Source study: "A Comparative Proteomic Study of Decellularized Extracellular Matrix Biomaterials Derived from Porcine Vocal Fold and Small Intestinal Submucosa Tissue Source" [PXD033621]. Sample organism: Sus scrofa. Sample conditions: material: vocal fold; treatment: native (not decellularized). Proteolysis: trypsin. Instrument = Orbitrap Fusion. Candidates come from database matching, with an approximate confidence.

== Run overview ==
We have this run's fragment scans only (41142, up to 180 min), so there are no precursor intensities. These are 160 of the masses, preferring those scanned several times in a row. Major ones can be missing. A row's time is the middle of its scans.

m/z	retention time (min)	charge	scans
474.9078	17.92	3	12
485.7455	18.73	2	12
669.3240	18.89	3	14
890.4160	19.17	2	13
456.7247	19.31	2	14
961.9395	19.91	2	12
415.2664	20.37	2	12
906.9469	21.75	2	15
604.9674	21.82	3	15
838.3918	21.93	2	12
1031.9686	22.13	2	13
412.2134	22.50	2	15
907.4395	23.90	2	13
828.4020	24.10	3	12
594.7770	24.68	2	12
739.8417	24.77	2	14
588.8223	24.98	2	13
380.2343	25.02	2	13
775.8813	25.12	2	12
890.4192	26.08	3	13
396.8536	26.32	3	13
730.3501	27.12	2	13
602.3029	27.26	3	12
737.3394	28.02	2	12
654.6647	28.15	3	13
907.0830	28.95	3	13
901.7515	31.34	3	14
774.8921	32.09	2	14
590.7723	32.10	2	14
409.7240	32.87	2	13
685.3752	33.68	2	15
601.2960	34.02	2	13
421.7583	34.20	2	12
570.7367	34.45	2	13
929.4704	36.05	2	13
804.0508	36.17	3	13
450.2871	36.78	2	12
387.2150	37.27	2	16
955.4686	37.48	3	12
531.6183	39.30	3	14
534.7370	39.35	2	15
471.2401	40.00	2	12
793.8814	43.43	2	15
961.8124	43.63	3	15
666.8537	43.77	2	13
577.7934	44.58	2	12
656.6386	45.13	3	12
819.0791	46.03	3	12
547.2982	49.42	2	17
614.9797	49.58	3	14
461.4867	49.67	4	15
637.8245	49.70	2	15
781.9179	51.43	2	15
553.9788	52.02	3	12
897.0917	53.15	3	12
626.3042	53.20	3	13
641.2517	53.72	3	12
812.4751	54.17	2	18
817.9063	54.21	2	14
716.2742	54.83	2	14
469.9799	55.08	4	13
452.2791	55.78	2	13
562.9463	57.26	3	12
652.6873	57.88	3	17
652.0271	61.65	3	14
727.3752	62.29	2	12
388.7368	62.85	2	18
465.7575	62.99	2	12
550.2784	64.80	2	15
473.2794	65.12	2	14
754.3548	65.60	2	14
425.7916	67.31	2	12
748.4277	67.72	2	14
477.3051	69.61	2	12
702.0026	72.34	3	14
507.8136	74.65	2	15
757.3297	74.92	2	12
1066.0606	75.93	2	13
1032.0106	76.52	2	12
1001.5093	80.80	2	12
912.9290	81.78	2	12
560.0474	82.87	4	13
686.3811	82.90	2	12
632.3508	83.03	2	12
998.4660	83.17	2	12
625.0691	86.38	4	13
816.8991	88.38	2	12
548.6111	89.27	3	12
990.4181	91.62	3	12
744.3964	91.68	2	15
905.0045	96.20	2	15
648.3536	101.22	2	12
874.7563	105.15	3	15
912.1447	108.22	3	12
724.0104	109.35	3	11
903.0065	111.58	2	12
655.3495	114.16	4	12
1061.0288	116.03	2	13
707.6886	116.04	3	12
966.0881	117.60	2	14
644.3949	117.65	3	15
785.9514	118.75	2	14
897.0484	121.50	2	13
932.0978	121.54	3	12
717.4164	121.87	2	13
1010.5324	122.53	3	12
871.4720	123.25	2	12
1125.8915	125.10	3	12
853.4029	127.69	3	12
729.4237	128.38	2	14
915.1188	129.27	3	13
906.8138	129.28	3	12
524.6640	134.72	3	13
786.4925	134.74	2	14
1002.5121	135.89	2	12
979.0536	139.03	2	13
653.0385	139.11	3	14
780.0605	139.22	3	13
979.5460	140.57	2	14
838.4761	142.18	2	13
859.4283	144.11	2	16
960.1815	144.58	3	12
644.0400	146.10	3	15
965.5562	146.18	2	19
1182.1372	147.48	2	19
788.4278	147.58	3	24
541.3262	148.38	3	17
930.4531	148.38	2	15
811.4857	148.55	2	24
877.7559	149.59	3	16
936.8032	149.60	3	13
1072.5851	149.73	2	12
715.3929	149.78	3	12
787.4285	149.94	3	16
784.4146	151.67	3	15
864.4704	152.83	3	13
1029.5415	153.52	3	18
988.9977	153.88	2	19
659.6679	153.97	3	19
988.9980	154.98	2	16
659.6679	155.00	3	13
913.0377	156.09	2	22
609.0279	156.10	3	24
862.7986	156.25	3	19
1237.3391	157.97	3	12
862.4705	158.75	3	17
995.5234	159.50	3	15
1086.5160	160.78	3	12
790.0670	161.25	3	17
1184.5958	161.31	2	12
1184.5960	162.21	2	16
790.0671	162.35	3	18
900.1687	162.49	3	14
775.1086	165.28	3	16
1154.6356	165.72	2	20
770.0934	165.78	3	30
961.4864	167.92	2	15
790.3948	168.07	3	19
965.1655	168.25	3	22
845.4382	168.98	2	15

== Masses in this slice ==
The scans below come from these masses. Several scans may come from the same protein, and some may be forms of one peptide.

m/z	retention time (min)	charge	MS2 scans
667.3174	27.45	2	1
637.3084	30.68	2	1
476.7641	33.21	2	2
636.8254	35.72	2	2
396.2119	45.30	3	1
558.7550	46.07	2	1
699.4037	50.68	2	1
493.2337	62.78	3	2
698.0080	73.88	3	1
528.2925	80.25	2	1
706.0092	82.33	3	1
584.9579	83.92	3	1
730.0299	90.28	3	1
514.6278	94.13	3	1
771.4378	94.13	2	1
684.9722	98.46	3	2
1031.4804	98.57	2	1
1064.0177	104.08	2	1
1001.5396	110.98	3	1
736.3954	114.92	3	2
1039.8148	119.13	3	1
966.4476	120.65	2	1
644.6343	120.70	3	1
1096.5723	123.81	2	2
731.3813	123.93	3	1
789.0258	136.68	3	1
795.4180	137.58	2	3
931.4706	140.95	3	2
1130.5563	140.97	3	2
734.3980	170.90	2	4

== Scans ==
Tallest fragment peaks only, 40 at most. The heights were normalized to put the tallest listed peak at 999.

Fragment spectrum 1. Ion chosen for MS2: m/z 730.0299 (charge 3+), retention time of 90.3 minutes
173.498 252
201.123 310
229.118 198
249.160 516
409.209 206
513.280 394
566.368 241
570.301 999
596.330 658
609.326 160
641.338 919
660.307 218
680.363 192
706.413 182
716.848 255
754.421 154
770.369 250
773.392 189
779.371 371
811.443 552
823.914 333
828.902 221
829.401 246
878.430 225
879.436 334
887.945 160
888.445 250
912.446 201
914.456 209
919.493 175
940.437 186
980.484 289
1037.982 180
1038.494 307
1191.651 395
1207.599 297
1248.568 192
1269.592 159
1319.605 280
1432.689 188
Identified fragments:
- a2, 201.123
- b2, 229.118
- y11(2+), 660.307
- y12(2+), 716.848
- y13(2+), 773.392
- y14(2+), 823.914
- y15-NH3(2+), 879.436
- y15(2+), 887.945
- y15(2+)+i, 888.445
- y17(2+), 980.484
- y10, 1248.568
- y11, 1319.605
- y12, 1432.689
Possible identities: {"IDGQQTIIAC[Carboxymethyl]IESHQFQAK": "strong, 90%"}

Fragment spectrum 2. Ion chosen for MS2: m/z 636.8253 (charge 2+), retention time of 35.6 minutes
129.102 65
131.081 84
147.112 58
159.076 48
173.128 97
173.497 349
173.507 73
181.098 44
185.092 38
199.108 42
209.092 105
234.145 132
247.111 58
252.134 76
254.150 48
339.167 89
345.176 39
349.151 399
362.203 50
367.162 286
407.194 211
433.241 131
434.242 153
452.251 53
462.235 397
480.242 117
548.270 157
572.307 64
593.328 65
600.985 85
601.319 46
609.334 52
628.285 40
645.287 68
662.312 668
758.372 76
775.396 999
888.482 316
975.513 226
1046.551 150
Identified fragments:
- y1-H2O, 129.102
- int. AS-CO, 131.081
- y1, 147.112
- int. AS, 159.076
- a2, 199.108
- b2-H2O, 209.092
- y2, 234.145
- y3-NH3, 345.176
- y3, 362.203
- b4-H2O, 367.162
- y4, 433.241
- b5-H2O, 480.242
- y5, 548.270
- y11(2+), 572.307
- b6-H2O, 593.328
- y6-NH3, 645.287
- y6, 662.312
- y7-NH3, 758.372
- y7, 775.396
- y8, 888.482
- y9, 975.513
- y10, 1046.551
Possible identities: {"EPASLLNDAQSK": "very strong, 99%"}

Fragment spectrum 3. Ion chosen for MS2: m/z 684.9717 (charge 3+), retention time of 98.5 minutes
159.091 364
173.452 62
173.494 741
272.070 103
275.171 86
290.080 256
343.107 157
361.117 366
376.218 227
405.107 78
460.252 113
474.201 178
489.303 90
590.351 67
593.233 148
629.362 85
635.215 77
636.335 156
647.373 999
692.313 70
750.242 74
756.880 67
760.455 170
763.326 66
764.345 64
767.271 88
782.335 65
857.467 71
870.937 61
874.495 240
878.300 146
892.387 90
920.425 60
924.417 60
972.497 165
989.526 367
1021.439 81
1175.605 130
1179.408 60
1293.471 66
Identified fragments:
- imm. W, 159.091
- b2-H2O, 272.070
- y2, 275.171
- b2, 290.080
- b3-H2O, 343.107
- b3, 361.117
- y3, 376.218
- int. C[Carboxymethyl]DQ, 405.107
- b4, 474.201
- y4, 489.303
- y5, 590.351
- y6-H2O, 629.362
- b5, 635.215
- y6, 647.373
- b6, 750.242
- y7, 760.455
- y8-NH3, 857.467
- y8, 874.495
- b7, 878.300
- y9-NH3, 972.497
- y9, 989.526
- y10, 1175.605
- b9, 1179.408
Possible identities: {"C[Carboxymethyl]QAIC[Carboxymethyl]DQWDNLGTLTQK": "very strong, 99%"}

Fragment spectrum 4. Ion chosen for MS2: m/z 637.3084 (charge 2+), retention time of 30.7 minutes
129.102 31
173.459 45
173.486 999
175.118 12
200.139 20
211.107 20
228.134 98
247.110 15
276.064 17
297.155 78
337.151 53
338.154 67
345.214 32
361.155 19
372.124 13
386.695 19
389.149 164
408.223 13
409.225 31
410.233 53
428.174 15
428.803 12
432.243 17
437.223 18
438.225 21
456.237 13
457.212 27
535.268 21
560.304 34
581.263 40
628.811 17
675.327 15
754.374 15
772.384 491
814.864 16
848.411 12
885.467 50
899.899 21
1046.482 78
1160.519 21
Identified fragments:
- y1-H2O, 129.102
- a2, 200.139
- b2-NH3, 211.107
- b2, 228.134
- int. NC[Carboxymethyl], 276.064
- y3, 345.214
- a3, 361.155
- b3-NH3, 372.124
- y7(2+), 386.695
- b3, 389.149
- y4, 432.243
- y5, 560.304
- y6, 675.327
- y7-H2O, 754.374
- y7, 772.384
- y8, 885.467
- y9, 1046.482
- y10, 1160.519
Possible identities: {"INC[Carboxymethyl]IPDQSPTK": "very strong, 99%"}

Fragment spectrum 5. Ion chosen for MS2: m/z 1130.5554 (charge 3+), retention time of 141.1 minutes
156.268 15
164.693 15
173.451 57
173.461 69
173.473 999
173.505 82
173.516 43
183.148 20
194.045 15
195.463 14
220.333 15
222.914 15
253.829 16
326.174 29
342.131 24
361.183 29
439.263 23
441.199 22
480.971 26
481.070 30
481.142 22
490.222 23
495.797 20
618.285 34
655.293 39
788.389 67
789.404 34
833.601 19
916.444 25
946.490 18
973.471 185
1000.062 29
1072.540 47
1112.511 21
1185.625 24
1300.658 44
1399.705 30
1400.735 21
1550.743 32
Identified fragments:
- b3, 326.174
- int. PDE, 342.131
- y3, 361.183
- b4, 439.263
- int. PDEV, 441.199
- y4, 490.222
- y5, 618.285
- int. PDEVVD, 655.293
- y7, 788.389
- y8, 916.444
- b8-H2O, 946.490
- y9, 973.471
- y10, 1072.540
- y11, 1185.625
- y12, 1300.658
- y13, 1399.705
- b14, 1550.743
Possible identities: {"VEPIPWNQAEGDLTPDEVVDLVGQGLQEGER": "strong, 90%"}

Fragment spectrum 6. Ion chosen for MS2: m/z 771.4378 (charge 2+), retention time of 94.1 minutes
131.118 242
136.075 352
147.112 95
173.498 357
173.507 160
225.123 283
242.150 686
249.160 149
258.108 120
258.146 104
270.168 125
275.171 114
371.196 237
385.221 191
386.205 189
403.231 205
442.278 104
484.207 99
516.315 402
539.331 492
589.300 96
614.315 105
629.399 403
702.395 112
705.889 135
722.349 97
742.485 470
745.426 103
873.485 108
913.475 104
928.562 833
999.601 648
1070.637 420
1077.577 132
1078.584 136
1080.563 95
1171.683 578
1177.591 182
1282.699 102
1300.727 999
Identified fragments:
- y1, 147.112
- b2-NH3, 225.123
- b2, 242.150
- int. QE, 258.108
- y2-NH3, 258.146
- y2, 275.171
- b3, 371.196
- y3-H2O, 385.221
- y3-NH3, 386.205
- y3, 403.231
- y4, 516.315
- b6, 614.315
- y5, 629.399
- y12-H2O(2+), 705.889
- y6, 742.485
- b8, 913.475
- y7, 928.562
- y8, 999.601
- y9, 1070.637
- y10, 1171.683
- y11, 1300.727
Possible identities: {"LQETAAWLLLQQK": "very strong, 99%"}

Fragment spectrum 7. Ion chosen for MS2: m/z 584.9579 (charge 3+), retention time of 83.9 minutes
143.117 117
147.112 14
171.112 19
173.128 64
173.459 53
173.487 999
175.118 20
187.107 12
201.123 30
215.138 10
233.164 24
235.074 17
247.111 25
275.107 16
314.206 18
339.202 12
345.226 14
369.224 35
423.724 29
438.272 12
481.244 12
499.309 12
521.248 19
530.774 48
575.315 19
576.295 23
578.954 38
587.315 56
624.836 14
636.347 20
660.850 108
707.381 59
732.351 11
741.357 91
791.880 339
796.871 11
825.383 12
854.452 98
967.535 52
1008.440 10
Identified fragments:
- a2, 143.117
- b2, 171.112
- y1, 175.118
- y3, 345.226
- y7(2+), 423.724
- y8(2+), 481.244
- y9(2+), 530.774
- y5, 575.315
- precursor-H2O(3+), 578.954
- y10(2+), 587.315
- y11(2+), 660.850
- y12-H2O(2+), 732.351
- y12(2+), 741.357
- y13(2+), 791.880
Possible identities: {"GITC[Carboxymethyl]FLVDRDTEGLR": "very strong, 99%"}

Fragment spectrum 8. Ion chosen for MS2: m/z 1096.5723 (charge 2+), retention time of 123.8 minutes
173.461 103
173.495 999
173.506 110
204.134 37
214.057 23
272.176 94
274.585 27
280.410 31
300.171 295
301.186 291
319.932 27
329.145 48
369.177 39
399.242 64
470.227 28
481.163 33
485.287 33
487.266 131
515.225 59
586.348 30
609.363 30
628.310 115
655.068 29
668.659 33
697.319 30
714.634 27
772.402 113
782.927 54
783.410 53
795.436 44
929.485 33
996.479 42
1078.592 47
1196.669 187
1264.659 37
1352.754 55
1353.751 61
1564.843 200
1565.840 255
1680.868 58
Identified fragments:
- y2, 204.134
- a2, 272.176
- b2, 300.171
- y3, 301.186
- int. VND, 329.145
- int. PDGV, 369.177
- b3, 399.242
- int. PDGVT, 470.227
- y4, 487.266
- int. WVND, 515.225
- int. PLIGEV, 609.363
- b5, 628.310
- y7, 772.402
- y15(2+), 782.927
- b9, 996.479
- y10-NH3, 1078.592
- y11, 1196.669
- y13, 1352.754
- y13+i, 1353.751
- y15, 1564.843
- y15+i, 1565.840
Possible identities: {"IWVNDPDGVTPLIGEVWPGK": "strong, 90%"}

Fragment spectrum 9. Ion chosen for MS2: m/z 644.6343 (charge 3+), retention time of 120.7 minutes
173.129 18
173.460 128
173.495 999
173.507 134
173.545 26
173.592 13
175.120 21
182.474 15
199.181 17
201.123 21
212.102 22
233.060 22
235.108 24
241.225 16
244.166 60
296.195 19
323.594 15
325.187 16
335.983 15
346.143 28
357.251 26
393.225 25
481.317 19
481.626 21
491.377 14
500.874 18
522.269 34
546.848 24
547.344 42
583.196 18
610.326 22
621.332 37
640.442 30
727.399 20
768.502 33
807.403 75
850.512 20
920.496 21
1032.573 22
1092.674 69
Identified fragments:
- y1, 175.120
- b2, 233.060
- b3, 346.143
- y3, 393.225
- y4, 522.269
- y5, 621.332
- y7, 807.403
- y8, 920.496
Possible identities: {"AC[Carboxymethyl]LISMGYDLGEVEFAR": "strong, 90%"}

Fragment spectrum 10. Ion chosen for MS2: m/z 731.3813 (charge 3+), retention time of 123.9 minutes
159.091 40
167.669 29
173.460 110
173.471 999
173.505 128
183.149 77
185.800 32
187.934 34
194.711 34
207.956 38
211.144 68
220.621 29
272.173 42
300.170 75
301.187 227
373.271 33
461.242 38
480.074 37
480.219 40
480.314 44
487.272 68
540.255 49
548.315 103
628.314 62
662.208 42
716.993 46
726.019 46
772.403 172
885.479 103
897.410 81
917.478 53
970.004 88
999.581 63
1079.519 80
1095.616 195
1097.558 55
The same neutral mass as scan 8, at another charge and at about the same time. Recurring here: scan 8's b2, b5, y3, y4 and y7.
Identified fragments:
- imm. W, 159.091
- a2, 272.173
- b2, 300.170
- y3, 301.187
- y4, 487.272
- y10(2+), 548.315
- b5, 628.314
- y7, 772.403
- y8, 885.479
- b8, 897.410
- b10-H2O, 1079.519
- y10, 1095.616
Possible identities: {"IWVNDPDGVTPLIGEVWPGK": "strong, 90%"}

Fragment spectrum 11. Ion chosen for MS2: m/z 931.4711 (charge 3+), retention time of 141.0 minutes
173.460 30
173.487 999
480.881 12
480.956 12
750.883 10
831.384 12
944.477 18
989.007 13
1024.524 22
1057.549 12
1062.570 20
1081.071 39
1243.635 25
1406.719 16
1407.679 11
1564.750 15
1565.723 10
Identified fragments:
- y7, 831.384
- y8, 944.477
- y17(2+), 989.007
- y18(2+), 1024.524
- y9, 1057.549
- y19(2+), 1081.071
- y10, 1243.635
- y11, 1406.719
- y13, 1564.750
Possible identities: {"STQDTVIALDALSAYWILSHTTEEK": "strong, 90%"}

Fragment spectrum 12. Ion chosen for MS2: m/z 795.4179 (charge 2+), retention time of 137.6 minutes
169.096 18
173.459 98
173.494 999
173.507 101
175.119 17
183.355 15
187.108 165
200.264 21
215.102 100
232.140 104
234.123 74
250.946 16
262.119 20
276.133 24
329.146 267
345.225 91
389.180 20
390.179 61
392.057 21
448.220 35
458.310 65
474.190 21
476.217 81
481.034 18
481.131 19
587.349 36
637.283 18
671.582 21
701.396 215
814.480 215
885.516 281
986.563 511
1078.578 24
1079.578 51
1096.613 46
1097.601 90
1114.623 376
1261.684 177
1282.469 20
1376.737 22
Identified fragments:
- y1, 175.119
- a2, 187.108
- b2, 215.102
- y2, 232.140
- int. NF-CO, 234.123
- int. NF, 262.119
- int. FQ, 276.133
- b3, 329.146
- y3, 345.225
- int. NFQ, 390.179
- a4, 448.220
- y4, 458.310
- b4, 476.217
- y5, 587.349
- y6, 701.396
- y7, 814.480
- y8, 885.516
- y9, 986.563
- y10-H2O, 1096.613
- y10-NH3, 1097.601
- y10, 1114.623
- y11, 1261.684
Possible identities: {"N[Deamidated]VNFQTAINEILGR": "very strong, 98%"}

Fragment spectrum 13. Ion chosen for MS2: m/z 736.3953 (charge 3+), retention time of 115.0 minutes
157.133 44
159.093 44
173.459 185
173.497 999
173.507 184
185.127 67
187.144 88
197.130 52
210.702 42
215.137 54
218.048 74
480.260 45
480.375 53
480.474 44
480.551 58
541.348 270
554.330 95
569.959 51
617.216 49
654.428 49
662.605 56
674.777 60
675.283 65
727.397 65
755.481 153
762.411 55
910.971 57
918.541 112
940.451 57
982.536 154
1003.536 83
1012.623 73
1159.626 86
Identified fragments:
- a2, 187.144
- b2-H2O, 197.130
- b2, 215.137
- y5, 541.348
- y6, 654.428
- y7, 755.481
- y8, 918.541
Possible identities: {"LTAQTSAGPLSDFYTLPVGIR": "strong, 90%"}

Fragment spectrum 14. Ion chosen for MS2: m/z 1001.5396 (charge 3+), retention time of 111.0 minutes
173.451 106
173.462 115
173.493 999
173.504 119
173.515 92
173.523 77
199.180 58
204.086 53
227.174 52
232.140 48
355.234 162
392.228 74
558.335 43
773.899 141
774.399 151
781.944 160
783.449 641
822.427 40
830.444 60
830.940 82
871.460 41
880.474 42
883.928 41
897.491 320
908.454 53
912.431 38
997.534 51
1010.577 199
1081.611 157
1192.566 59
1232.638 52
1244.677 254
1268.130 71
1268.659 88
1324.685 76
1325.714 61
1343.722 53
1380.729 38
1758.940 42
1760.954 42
Identified fragments:
- a2, 199.180
- b2, 227.174
- y2, 232.140
- b3, 355.234
- y7(2+), 392.228
- y5, 558.335
- b14(2+), 773.899
- b14(2+)+i, 774.399
- y7, 783.449
- b8-NH3, 822.427
- b15(2+), 830.444
- b15(2+)+i, 830.940
- b16-NH3(2+), 871.460
- y8-NH3, 880.474
- y8, 897.491
- y9, 1010.577
- y10, 1081.611
- y22(2+), 1232.638
- y11, 1244.677
- y24(2+), 1324.685
- b16, 1758.940
Possible identities: {"ILQIANEGAIHQEELVYALNPQNVLGR": "very strong, 99%"}

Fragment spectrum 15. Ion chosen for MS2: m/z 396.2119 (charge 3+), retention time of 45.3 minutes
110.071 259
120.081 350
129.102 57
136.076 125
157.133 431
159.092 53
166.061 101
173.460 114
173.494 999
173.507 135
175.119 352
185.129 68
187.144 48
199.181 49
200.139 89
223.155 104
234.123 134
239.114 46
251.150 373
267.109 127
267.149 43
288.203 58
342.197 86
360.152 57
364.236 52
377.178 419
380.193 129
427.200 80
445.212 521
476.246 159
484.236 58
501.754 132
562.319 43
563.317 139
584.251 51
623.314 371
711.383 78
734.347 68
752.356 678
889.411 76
Identified fragments:
- imm. H, 110.071
- imm. F, 120.081
- a2, 157.133
- y1, 175.119
- b2, 185.129
- int. LH-CO, 223.155
- int. HE-CO, 239.114
- int. LH, 251.150
- int. HE, 267.109
- y3-NH3, 360.152
- int. LLH, 364.236
- y3, 377.178
- int. LHE, 380.193
- y7(2+), 445.212
- y4, 476.246
- y8(2+), 501.754
- y5, 623.314
- b6, 711.383
- y6-H2O, 734.347
- y6, 752.356
- y7, 889.411
Possible identities: {"ALLHEFVSDR": "very strong, 99%"}

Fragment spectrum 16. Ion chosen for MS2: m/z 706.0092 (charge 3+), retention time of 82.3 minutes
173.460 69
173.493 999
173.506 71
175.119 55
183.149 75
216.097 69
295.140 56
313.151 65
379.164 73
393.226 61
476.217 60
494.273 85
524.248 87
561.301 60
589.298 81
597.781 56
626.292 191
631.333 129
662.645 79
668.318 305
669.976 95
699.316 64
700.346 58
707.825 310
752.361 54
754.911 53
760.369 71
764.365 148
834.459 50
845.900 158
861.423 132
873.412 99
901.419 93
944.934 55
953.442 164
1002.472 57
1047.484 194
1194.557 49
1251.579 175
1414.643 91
Identified fragments:
- y1, 175.119
- a2, 183.149
- int. SQ, 216.097
- int. PSQ-H2O, 295.140
- int. PSQ, 313.151
- int. SQY, 379.164
- y3, 393.226
- int. PSQY, 476.217
- y4, 494.273
- y9(2+), 524.248
- a5, 561.301
- b5, 589.298
- y10(2+), 597.781
- y11(2+), 626.292
- y5, 631.333
- y17(3+), 668.318
- y12-NH3(2+), 699.316
- y12(2+), 707.825
- int. PSQYLY, 752.361
- y6, 760.369
- y13(2+), 764.365
- y14(2+), 845.900
- y7, 861.423
- y15-NH3(2+), 901.419
- y16-NH3(2+), 944.934
- y16(2+), 953.442
- y9, 1047.484
- y10, 1194.557
- y11, 1251.579
- y12, 1414.643
Possible identities: {"LPSQYLYGFGETEHTAFR": "very strong, 99%"}

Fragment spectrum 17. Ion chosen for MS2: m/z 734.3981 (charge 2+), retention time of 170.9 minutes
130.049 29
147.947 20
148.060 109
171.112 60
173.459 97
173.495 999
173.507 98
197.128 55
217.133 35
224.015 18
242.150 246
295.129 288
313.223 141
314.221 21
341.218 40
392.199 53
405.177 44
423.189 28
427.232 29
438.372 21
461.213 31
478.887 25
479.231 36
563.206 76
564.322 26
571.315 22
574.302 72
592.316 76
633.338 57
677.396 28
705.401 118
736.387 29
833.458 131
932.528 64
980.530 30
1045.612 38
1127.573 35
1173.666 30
Identified fragments:
- y1-H2O, 130.049
- y1, 148.060
- b2, 171.112
- b3, 242.150
- y2, 295.129
- a4, 313.223
- b4, 341.218
- int. PFF, 392.199
- y3-H2O, 405.177
- y3, 423.189
- int. PFFS, 479.231
- int. PFFSL, 592.316
- int. PFFSLL, 705.401
- y6, 736.387
- b9, 932.528
- b10, 1045.612
- y9, 1127.573
- b11, 1173.666
Possible identities: {"LGAVPFFSLLQFE": "very strong, 99%"}

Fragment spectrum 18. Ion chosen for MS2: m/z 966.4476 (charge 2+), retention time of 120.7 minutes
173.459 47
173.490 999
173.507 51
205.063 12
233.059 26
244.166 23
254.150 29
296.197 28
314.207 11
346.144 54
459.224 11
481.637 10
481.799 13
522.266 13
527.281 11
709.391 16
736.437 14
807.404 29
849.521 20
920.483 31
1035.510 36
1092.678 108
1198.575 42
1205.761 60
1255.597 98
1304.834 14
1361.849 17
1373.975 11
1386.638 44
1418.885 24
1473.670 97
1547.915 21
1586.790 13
The same neutral mass as scan 9, at another charge and at about the same time. The peaks in common include that scan's b2, b3, y4, y7 and y8.
Identified fragments:
- a2, 205.063
- b2, 233.059
- int. LIS-H2O, 296.197
- int. LIS, 314.207
- b3, 346.144
- b4, 459.224
- y4, 522.266
- y7, 807.404
- y8, 920.483
- y9, 1035.510
- y10, 1198.575
- y11, 1255.597
- y12, 1386.638
- y13, 1473.670
Possible identities: {"AC[Carboxymethyl]LISMGYDLGEVEFAR": "very strong, 99%"}

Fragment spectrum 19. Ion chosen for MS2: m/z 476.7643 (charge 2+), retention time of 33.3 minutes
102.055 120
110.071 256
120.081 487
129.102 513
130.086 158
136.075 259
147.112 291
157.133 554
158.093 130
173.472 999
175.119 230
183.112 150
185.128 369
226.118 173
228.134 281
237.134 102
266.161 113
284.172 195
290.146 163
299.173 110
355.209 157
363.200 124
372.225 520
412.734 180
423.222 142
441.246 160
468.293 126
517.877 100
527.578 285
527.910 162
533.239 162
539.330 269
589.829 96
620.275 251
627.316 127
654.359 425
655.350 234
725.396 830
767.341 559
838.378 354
Identified fragments:
- y1-NH3, 158.093
- y1, 175.119
- b3, 228.134
- b4, 299.173
- y7(2+), 363.200
- y4, 468.293
- y5, 539.330
- y6, 654.359
- y7, 725.396
Possible identities: {"LGGADAVPPR": "very strong, 99%"}
Looks chimeric with: IAFSC[Carboxymethyl]PQK (2+, m/z 476.23): y1 147.112, b2 185.128, y3 372.225, y4 533.239, y5 620.275, y6 767.341, y7 838.378

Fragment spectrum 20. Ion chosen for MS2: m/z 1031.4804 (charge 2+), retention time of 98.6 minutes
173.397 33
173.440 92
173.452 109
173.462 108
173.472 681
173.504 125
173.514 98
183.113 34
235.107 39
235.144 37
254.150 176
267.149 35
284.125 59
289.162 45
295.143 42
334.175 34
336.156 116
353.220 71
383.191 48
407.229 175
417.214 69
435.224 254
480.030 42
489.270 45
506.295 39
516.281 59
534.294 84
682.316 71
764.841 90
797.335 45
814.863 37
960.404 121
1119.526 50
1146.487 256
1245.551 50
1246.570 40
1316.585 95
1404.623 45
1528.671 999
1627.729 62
Identified fragments:
- b2-H2O, 183.113
- int. AY, 235.107
- b3-H2O, 254.150
- int. PDA, 284.125
- y3, 289.162
- int. AYV, 334.175
- int. TAY, 336.156
- int. VPDA, 383.191
- a4, 407.229
- b4-H2O, 417.214
- b4, 435.224
- a5, 506.295
- b5-H2O, 516.281
- b5, 534.294
- y6, 682.316
- y13(2+), 764.841
- y7, 797.335
- y8, 960.404
- y9, 1146.487
- y10, 1245.551
- y11, 1316.585
- y13, 1528.671
- y14, 1627.729
Possible identities: {"VTAYVPDAVWYDYETGGR": "very strong, 99%"}

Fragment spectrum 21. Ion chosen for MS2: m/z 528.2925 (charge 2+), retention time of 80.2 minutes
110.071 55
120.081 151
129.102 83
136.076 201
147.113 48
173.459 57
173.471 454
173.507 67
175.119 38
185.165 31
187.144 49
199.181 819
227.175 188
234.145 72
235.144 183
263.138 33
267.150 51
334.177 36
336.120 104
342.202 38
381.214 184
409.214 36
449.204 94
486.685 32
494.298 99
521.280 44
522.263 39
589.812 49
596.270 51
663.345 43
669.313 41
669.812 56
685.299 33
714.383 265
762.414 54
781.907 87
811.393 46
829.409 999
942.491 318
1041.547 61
Identified fragments:
- imm. F, 120.081
- y1-H2O, 129.102
- imm. Y, 136.076
- y1, 147.113
- a2, 199.181
- b2, 227.175
- y2, 234.145
- int. GYL, 334.177
- int. DGY, 336.120
- b3, 342.202
- y3, 381.214
- int. LDGY, 449.204
- y4, 494.298
- y6, 714.383
- y7-H2O, 811.393
- y7, 829.409
- y8, 942.491
Possible identities: {"ILDGYLFSK": "very strong, 99%"}

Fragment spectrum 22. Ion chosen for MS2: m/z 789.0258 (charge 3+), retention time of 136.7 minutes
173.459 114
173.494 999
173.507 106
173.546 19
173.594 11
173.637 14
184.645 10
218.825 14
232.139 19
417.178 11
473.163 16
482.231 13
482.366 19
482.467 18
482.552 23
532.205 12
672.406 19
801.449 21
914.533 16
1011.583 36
Identified fragments:
- y2, 232.139
- y6, 672.406
- y7, 801.449
- y8, 914.533
- y9, 1011.583
Possible identities: {"DC[Carboxymethyl]PVSSYNEWDPLEEVIVGR": "strong, 90%"}

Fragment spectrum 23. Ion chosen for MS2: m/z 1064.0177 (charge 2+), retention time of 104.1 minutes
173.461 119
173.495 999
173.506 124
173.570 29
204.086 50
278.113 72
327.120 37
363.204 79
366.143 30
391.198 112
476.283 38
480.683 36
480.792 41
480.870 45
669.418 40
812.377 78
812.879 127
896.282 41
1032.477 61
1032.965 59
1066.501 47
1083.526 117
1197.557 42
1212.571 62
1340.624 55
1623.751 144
Identified fragments:
- b3, 278.113
- a4, 363.204
- b4, 391.198
- y13(2+), 812.377
- y13(2+)+i, 812.879
- y9-NH3, 1066.501
- y9, 1083.526
- y10, 1212.571
- y11, 1340.624
- y13, 1623.751
Possible identities: {"GGYILPWQEPAQNTYFSR": "strong, 90%"}

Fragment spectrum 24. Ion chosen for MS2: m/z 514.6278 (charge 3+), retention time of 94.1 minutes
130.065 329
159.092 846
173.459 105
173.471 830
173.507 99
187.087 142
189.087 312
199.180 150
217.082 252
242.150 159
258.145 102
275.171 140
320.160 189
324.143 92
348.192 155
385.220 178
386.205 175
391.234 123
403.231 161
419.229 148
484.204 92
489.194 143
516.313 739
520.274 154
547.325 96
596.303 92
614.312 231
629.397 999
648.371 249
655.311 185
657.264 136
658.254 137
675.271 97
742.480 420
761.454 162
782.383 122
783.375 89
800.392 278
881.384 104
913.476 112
Same neutral mass as scan 6, at another charge and at about the same time. Shared peaks include scan 6's b2, b6, b8, y2, y3, y4, y5 and y6.
Identified fragments:
- imm. W, 159.092
- b2, 242.150
- y2-NH3, 258.145
- y2, 275.171
- y3-H2O, 385.220
- y3-NH3, 386.205
- y10(3+), 391.234
- y3, 403.231
- y4, 516.313
- b6-H2O, 596.303
- b6, 614.312
- y5, 629.397
- y6, 742.480
- b7-H2O, 782.383
- b7, 800.392
- b8, 913.476
Possible identities: {"LQETAAWLLLQQK": "very strong, 99%"}

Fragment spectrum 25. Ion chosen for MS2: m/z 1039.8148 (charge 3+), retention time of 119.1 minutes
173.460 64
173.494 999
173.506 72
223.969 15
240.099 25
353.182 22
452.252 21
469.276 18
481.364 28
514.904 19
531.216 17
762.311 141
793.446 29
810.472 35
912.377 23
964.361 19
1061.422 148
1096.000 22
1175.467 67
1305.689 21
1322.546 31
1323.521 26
Identified fragments:
- b2-NH3, 240.099
- b3-NH3, 353.182
- b4-NH3, 452.252
- b4, 469.276
- y9(2+), 531.216
- y6, 762.311
- b7-NH3, 793.446
- b7, 810.472
- y8, 964.361
- y9, 1061.422
- y10, 1175.467
- y11, 1322.546
Possible identities: {"QQLVELVAEQADLEQTFNPSDPDC[Carboxymethyl]VDR": "strong, 90%"}

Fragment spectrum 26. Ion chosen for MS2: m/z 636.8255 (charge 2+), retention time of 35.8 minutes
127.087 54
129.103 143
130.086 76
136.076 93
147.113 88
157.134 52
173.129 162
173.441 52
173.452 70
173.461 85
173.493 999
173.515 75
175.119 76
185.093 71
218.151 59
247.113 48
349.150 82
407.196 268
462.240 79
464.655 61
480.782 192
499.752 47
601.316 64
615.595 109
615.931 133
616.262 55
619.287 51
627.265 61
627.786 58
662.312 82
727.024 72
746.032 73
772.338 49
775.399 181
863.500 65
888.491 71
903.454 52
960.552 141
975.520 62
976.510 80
The same precursor as scan 2 and at about the same time. The peaks in common include that scan's y1, y6, y7, y8 and y9.
Identified fragments:
- y1-H2O, 129.103
- y1-NH3, 130.086
- y1, 147.113
- y6, 662.312
- y7, 775.399
- y8, 888.491
- y9, 975.520
Possible identities: {"EPASLLNDAQSK": "strong, 90%"}

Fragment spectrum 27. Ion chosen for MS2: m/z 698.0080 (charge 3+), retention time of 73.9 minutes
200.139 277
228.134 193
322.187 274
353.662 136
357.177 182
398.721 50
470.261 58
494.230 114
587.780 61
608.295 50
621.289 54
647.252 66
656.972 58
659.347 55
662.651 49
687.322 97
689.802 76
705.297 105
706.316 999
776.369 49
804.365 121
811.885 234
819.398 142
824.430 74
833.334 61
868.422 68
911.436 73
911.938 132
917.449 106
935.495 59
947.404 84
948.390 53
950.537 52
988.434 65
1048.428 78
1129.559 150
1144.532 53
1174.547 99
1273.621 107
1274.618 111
Identified fragments:
- a2, 200.139
- b2, 228.134
- y2, 322.187
- y6(2+), 353.662
- b3, 357.177
- b4, 470.261
- y4, 494.230
- b11(2+), 587.780
- y6, 706.316
- y15(2+), 811.885
- y7, 819.398
- y16(2+), 868.422
- y10, 1129.559
- b11, 1174.547
- b12, 1273.621
- b12+i, 1274.618
Possible identities: {"NLEIPGHSDPNVIPDGDFR": "very strong, 99%"}

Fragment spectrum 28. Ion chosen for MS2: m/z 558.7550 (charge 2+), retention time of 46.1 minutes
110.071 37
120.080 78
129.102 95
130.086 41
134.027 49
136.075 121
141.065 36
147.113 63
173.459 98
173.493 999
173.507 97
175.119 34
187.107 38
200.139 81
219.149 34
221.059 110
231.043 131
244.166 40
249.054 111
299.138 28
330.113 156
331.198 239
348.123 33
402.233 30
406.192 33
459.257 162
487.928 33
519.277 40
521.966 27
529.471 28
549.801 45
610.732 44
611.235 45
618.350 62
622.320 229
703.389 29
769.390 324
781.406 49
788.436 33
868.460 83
Identified fragments:
- imm. F, 120.080
- y1-H2O, 129.102
- y1-NH3, 130.086
- a1, 134.027
- imm. Y, 136.075
- y1, 147.113
- int. SV, 187.107
- a2, 221.059
- b2-H2O, 231.043
- b2, 249.054
- b3-H2O, 330.113
- y3, 331.198
- b3, 348.123
- y4, 402.233
- y5, 459.257
- y6, 622.320
- y7, 769.390
- y8, 868.460
Possible identities: {"C[Carboxymethyl]SVFYGAPSK": "very strong, 99%"}

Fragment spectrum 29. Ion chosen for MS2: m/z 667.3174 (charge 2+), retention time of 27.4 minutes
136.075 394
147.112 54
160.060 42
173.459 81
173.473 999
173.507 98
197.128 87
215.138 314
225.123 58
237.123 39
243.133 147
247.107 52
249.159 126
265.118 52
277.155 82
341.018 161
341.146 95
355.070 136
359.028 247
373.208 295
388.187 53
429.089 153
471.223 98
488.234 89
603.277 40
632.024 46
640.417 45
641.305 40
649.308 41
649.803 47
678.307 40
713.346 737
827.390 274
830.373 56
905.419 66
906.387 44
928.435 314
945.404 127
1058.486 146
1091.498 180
Identified fragments:
- imm. Y, 136.075
- y1, 147.112
- a2, 215.138
- b2-H2O, 225.123
- int. YT-CO, 237.123
- b2, 243.133
- int. YT-H2O, 247.107
- int. LY-CO, 249.159
- int. YT, 265.118
- int. LY, 277.155
- int. PQD, 341.146
- y3, 373.208
- b3-H2O, 388.187
- y4, 488.234
- b5-H2O, 603.277
- y6, 713.346
- y7, 827.390
- y8, 928.435
- b9, 1058.486
- y9, 1091.498
Possible identities: {"ELYTNPQDPEK": "very strong, 99%"}

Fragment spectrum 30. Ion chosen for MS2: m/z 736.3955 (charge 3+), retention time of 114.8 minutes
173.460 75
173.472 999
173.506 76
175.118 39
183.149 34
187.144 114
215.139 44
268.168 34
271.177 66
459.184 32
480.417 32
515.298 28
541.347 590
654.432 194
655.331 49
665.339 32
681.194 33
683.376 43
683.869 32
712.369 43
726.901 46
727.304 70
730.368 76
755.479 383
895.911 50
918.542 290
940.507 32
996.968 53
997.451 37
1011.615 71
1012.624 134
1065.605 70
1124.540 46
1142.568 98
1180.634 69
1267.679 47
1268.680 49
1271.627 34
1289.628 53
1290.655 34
The same precursor as scan 13 and at about the same time. The peaks in common include that scan's b2, y5, y6, y7 and y8.
Identified fragments:
- y1, 175.118
- a2, 187.144
- b2, 215.139
- b3-H2O, 268.168
- y5(2+), 271.177
- y5, 541.347
- y6, 654.432
- b7-H2O, 655.331
- b8-H2O, 712.369
- b8, 730.368
- y7, 755.479
- y8, 918.542
- b10, 940.507
- y9, 1065.605
- b12-H2O, 1124.540
- b12, 1142.568
- y10, 1180.634
- y11, 1267.679
- y11+i, 1268.680
- b13-H2O, 1271.627
- b13, 1289.628
Possible identities: {"LTAQTSAGPLSDFYTLPVGIR": "very strong, 99%"}

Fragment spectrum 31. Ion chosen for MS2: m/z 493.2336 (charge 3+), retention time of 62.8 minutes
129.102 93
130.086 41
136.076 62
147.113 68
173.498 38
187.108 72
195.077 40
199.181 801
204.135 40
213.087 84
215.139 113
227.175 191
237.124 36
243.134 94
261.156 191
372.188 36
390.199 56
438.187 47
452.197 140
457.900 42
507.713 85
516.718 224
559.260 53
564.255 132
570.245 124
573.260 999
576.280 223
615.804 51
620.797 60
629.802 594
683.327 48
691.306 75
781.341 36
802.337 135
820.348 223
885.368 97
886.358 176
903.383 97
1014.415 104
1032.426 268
Identified fragments: -
Possible identities: unassigned

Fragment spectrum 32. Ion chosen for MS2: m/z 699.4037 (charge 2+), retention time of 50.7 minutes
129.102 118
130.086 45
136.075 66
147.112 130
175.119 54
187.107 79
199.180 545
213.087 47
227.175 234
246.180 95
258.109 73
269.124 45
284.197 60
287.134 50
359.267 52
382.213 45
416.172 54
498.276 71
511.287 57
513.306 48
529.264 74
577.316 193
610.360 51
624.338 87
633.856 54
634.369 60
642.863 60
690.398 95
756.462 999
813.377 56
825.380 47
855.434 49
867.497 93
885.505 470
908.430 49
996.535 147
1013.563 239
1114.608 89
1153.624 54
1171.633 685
Identified fragments:
- y1-H2O, 129.102
- y1-NH3, 130.086
- y1, 147.112
- a2, 199.180
- b2, 227.175
- y2, 246.180
- int. QE, 258.109
- int. GTQ-H2O, 269.124
- b3, 284.197
- int. GTQ, 287.134
- y3, 359.267
- y9-H2O(2+), 498.276
- int. PSNVI, 511.287
- b5, 513.306
- y11-H2O(2+), 577.316
- int. PSNVIV, 610.360
- b6-H2O, 624.338
- y12-H2O(2+), 633.856
- y12(2+), 642.863
- precursor-H2O(2+), 690.398
- y7, 756.462
- y8-H2O, 867.497
- y8, 885.505
- y9-NH3, 996.535
- y9, 1013.563
- y10, 1114.608
- y11-H2O, 1153.624
- y11, 1171.633
Possible identities: {"ILGTQEPSNVIVK": "very strong, 99%"}

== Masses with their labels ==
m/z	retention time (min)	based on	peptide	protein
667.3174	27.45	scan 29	ELYTNPQDPEK	MGAM
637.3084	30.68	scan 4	INC[Carboxymethyl]IPDQSPTK	MGAM
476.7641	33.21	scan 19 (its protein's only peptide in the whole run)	LGGADAVPPR	RPS6KA2 (rests on one peptide)
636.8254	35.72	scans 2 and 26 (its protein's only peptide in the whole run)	EPASLLNDAQSK	Thyroglobulin (A0A8D1AKM6) (rests on one peptide)
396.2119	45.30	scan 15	ALLHEFVSDR	MGAM
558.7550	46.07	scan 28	C[Carboxymethyl]SVFYGAPSK	C4a anaphylatoxin (A0A8D1JAI8)
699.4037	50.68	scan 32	ILGTQEPSNVIVK	MGAM
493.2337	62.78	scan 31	not assigned	-
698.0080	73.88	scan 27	NLEIPGHSDPNVIPDGDFR	C4a anaphylatoxin (A0A8D1JAI8)
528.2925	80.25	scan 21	ILDGYLFSK	MGAM
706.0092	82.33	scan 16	LPSQYLYGFGETEHTAFR	MGAM
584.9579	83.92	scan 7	GITC[Carboxymethyl]FLVDRDTEGLR	ACADSB
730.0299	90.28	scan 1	IDGQQTIIAC[Carboxymethyl]IESHQFQAK	CAPZA2
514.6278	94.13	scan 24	LQETAAWLLLQQK	C4a anaphylatoxin (A0A8D1JAI8)
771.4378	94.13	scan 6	LQETAAWLLLQQK	C4a anaphylatoxin (A0A8D1JAI8)
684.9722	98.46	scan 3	C[Carboxymethyl]QAIC[Carboxymethyl]DQWDNLGTLTQK	Alpha-actinin-3 (A0A4X1TK61)
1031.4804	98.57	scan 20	VTAYVPDAVWYDYETGGR	MGAM
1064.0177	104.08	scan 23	GGYILPWQEPAQNTYFSR	MGAM
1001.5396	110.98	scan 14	ILQIANEGAIHQEELVYALNPQNVLGR	C4a anaphylatoxin (A0A8D1JAI8)
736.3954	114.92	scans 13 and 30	LTAQTSAGPLSDFYTLPVGIR	GUSB
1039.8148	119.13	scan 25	QQLVELVAEQADLEQTFNPSDPDC[Carboxymethyl]VDR	API5
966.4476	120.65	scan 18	AC[Carboxymethyl]LISMGYDLGEVEFAR	Alpha-actinin-3 (A0A4X1TK61)
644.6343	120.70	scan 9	AC[Carboxymethyl]LISMGYDLGEVEFAR	Alpha-actinin-3 (A0A4X1TK61)
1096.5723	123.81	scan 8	IWVNDPDGVTPLIGEVWPGK	MGAM
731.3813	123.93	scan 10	IWVNDPDGVTPLIGEVWPGK	MGAM
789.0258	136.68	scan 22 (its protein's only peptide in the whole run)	DC[Carboxymethyl]PVSSYNEWDPLEEVIVGR	GATM (rests on one peptide)
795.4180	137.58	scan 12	N[Deamidated]VNFQTAINEILGR	C4a anaphylatoxin (A0A8D1JAI8)
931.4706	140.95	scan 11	STQDTVIALDALSAYWILSHTTEEK	C4a anaphylatoxin (A0A8D1JAI8)
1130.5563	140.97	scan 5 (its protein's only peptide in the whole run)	VEPIPWNQAEGDLTPDEVVDLVGQGLQEGER	Adenosine deaminase (A0A8D0QAV3) (rests on one peptide)
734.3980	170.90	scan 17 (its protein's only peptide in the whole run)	LGAVPFFSLLQFE	APRT (rests on one peptide)

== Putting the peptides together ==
- Scans 3, 9 and 18: 2 peptides of Alpha-actinin-3 (A0A4X1TK61). These scans cover residues 491-507 and 788-804 of its 902 residues.
- Scans 4, 8, 10, 15, 16, 20, 21, 23, 29 and 32: 9 peptides of Maltase-glucoamylase (MGAM, A0A4X1V3Y2). These scans cover residues 66-76, 443-462, 525-533, 744-761, 871-883, 1093-1110, 1367-1377, 1603-1612 and 1680-1697 of its 1826 residues.
- Scans 6, 11, 12, 14, 24, 27 and 28: 6 peptides of C4a anaphylatoxin (A0A8D1JAI8). These scans cover residues 679-692, 928-973, 1098-1110, 1298-1322 and 1613-1622 of its 1791 residues.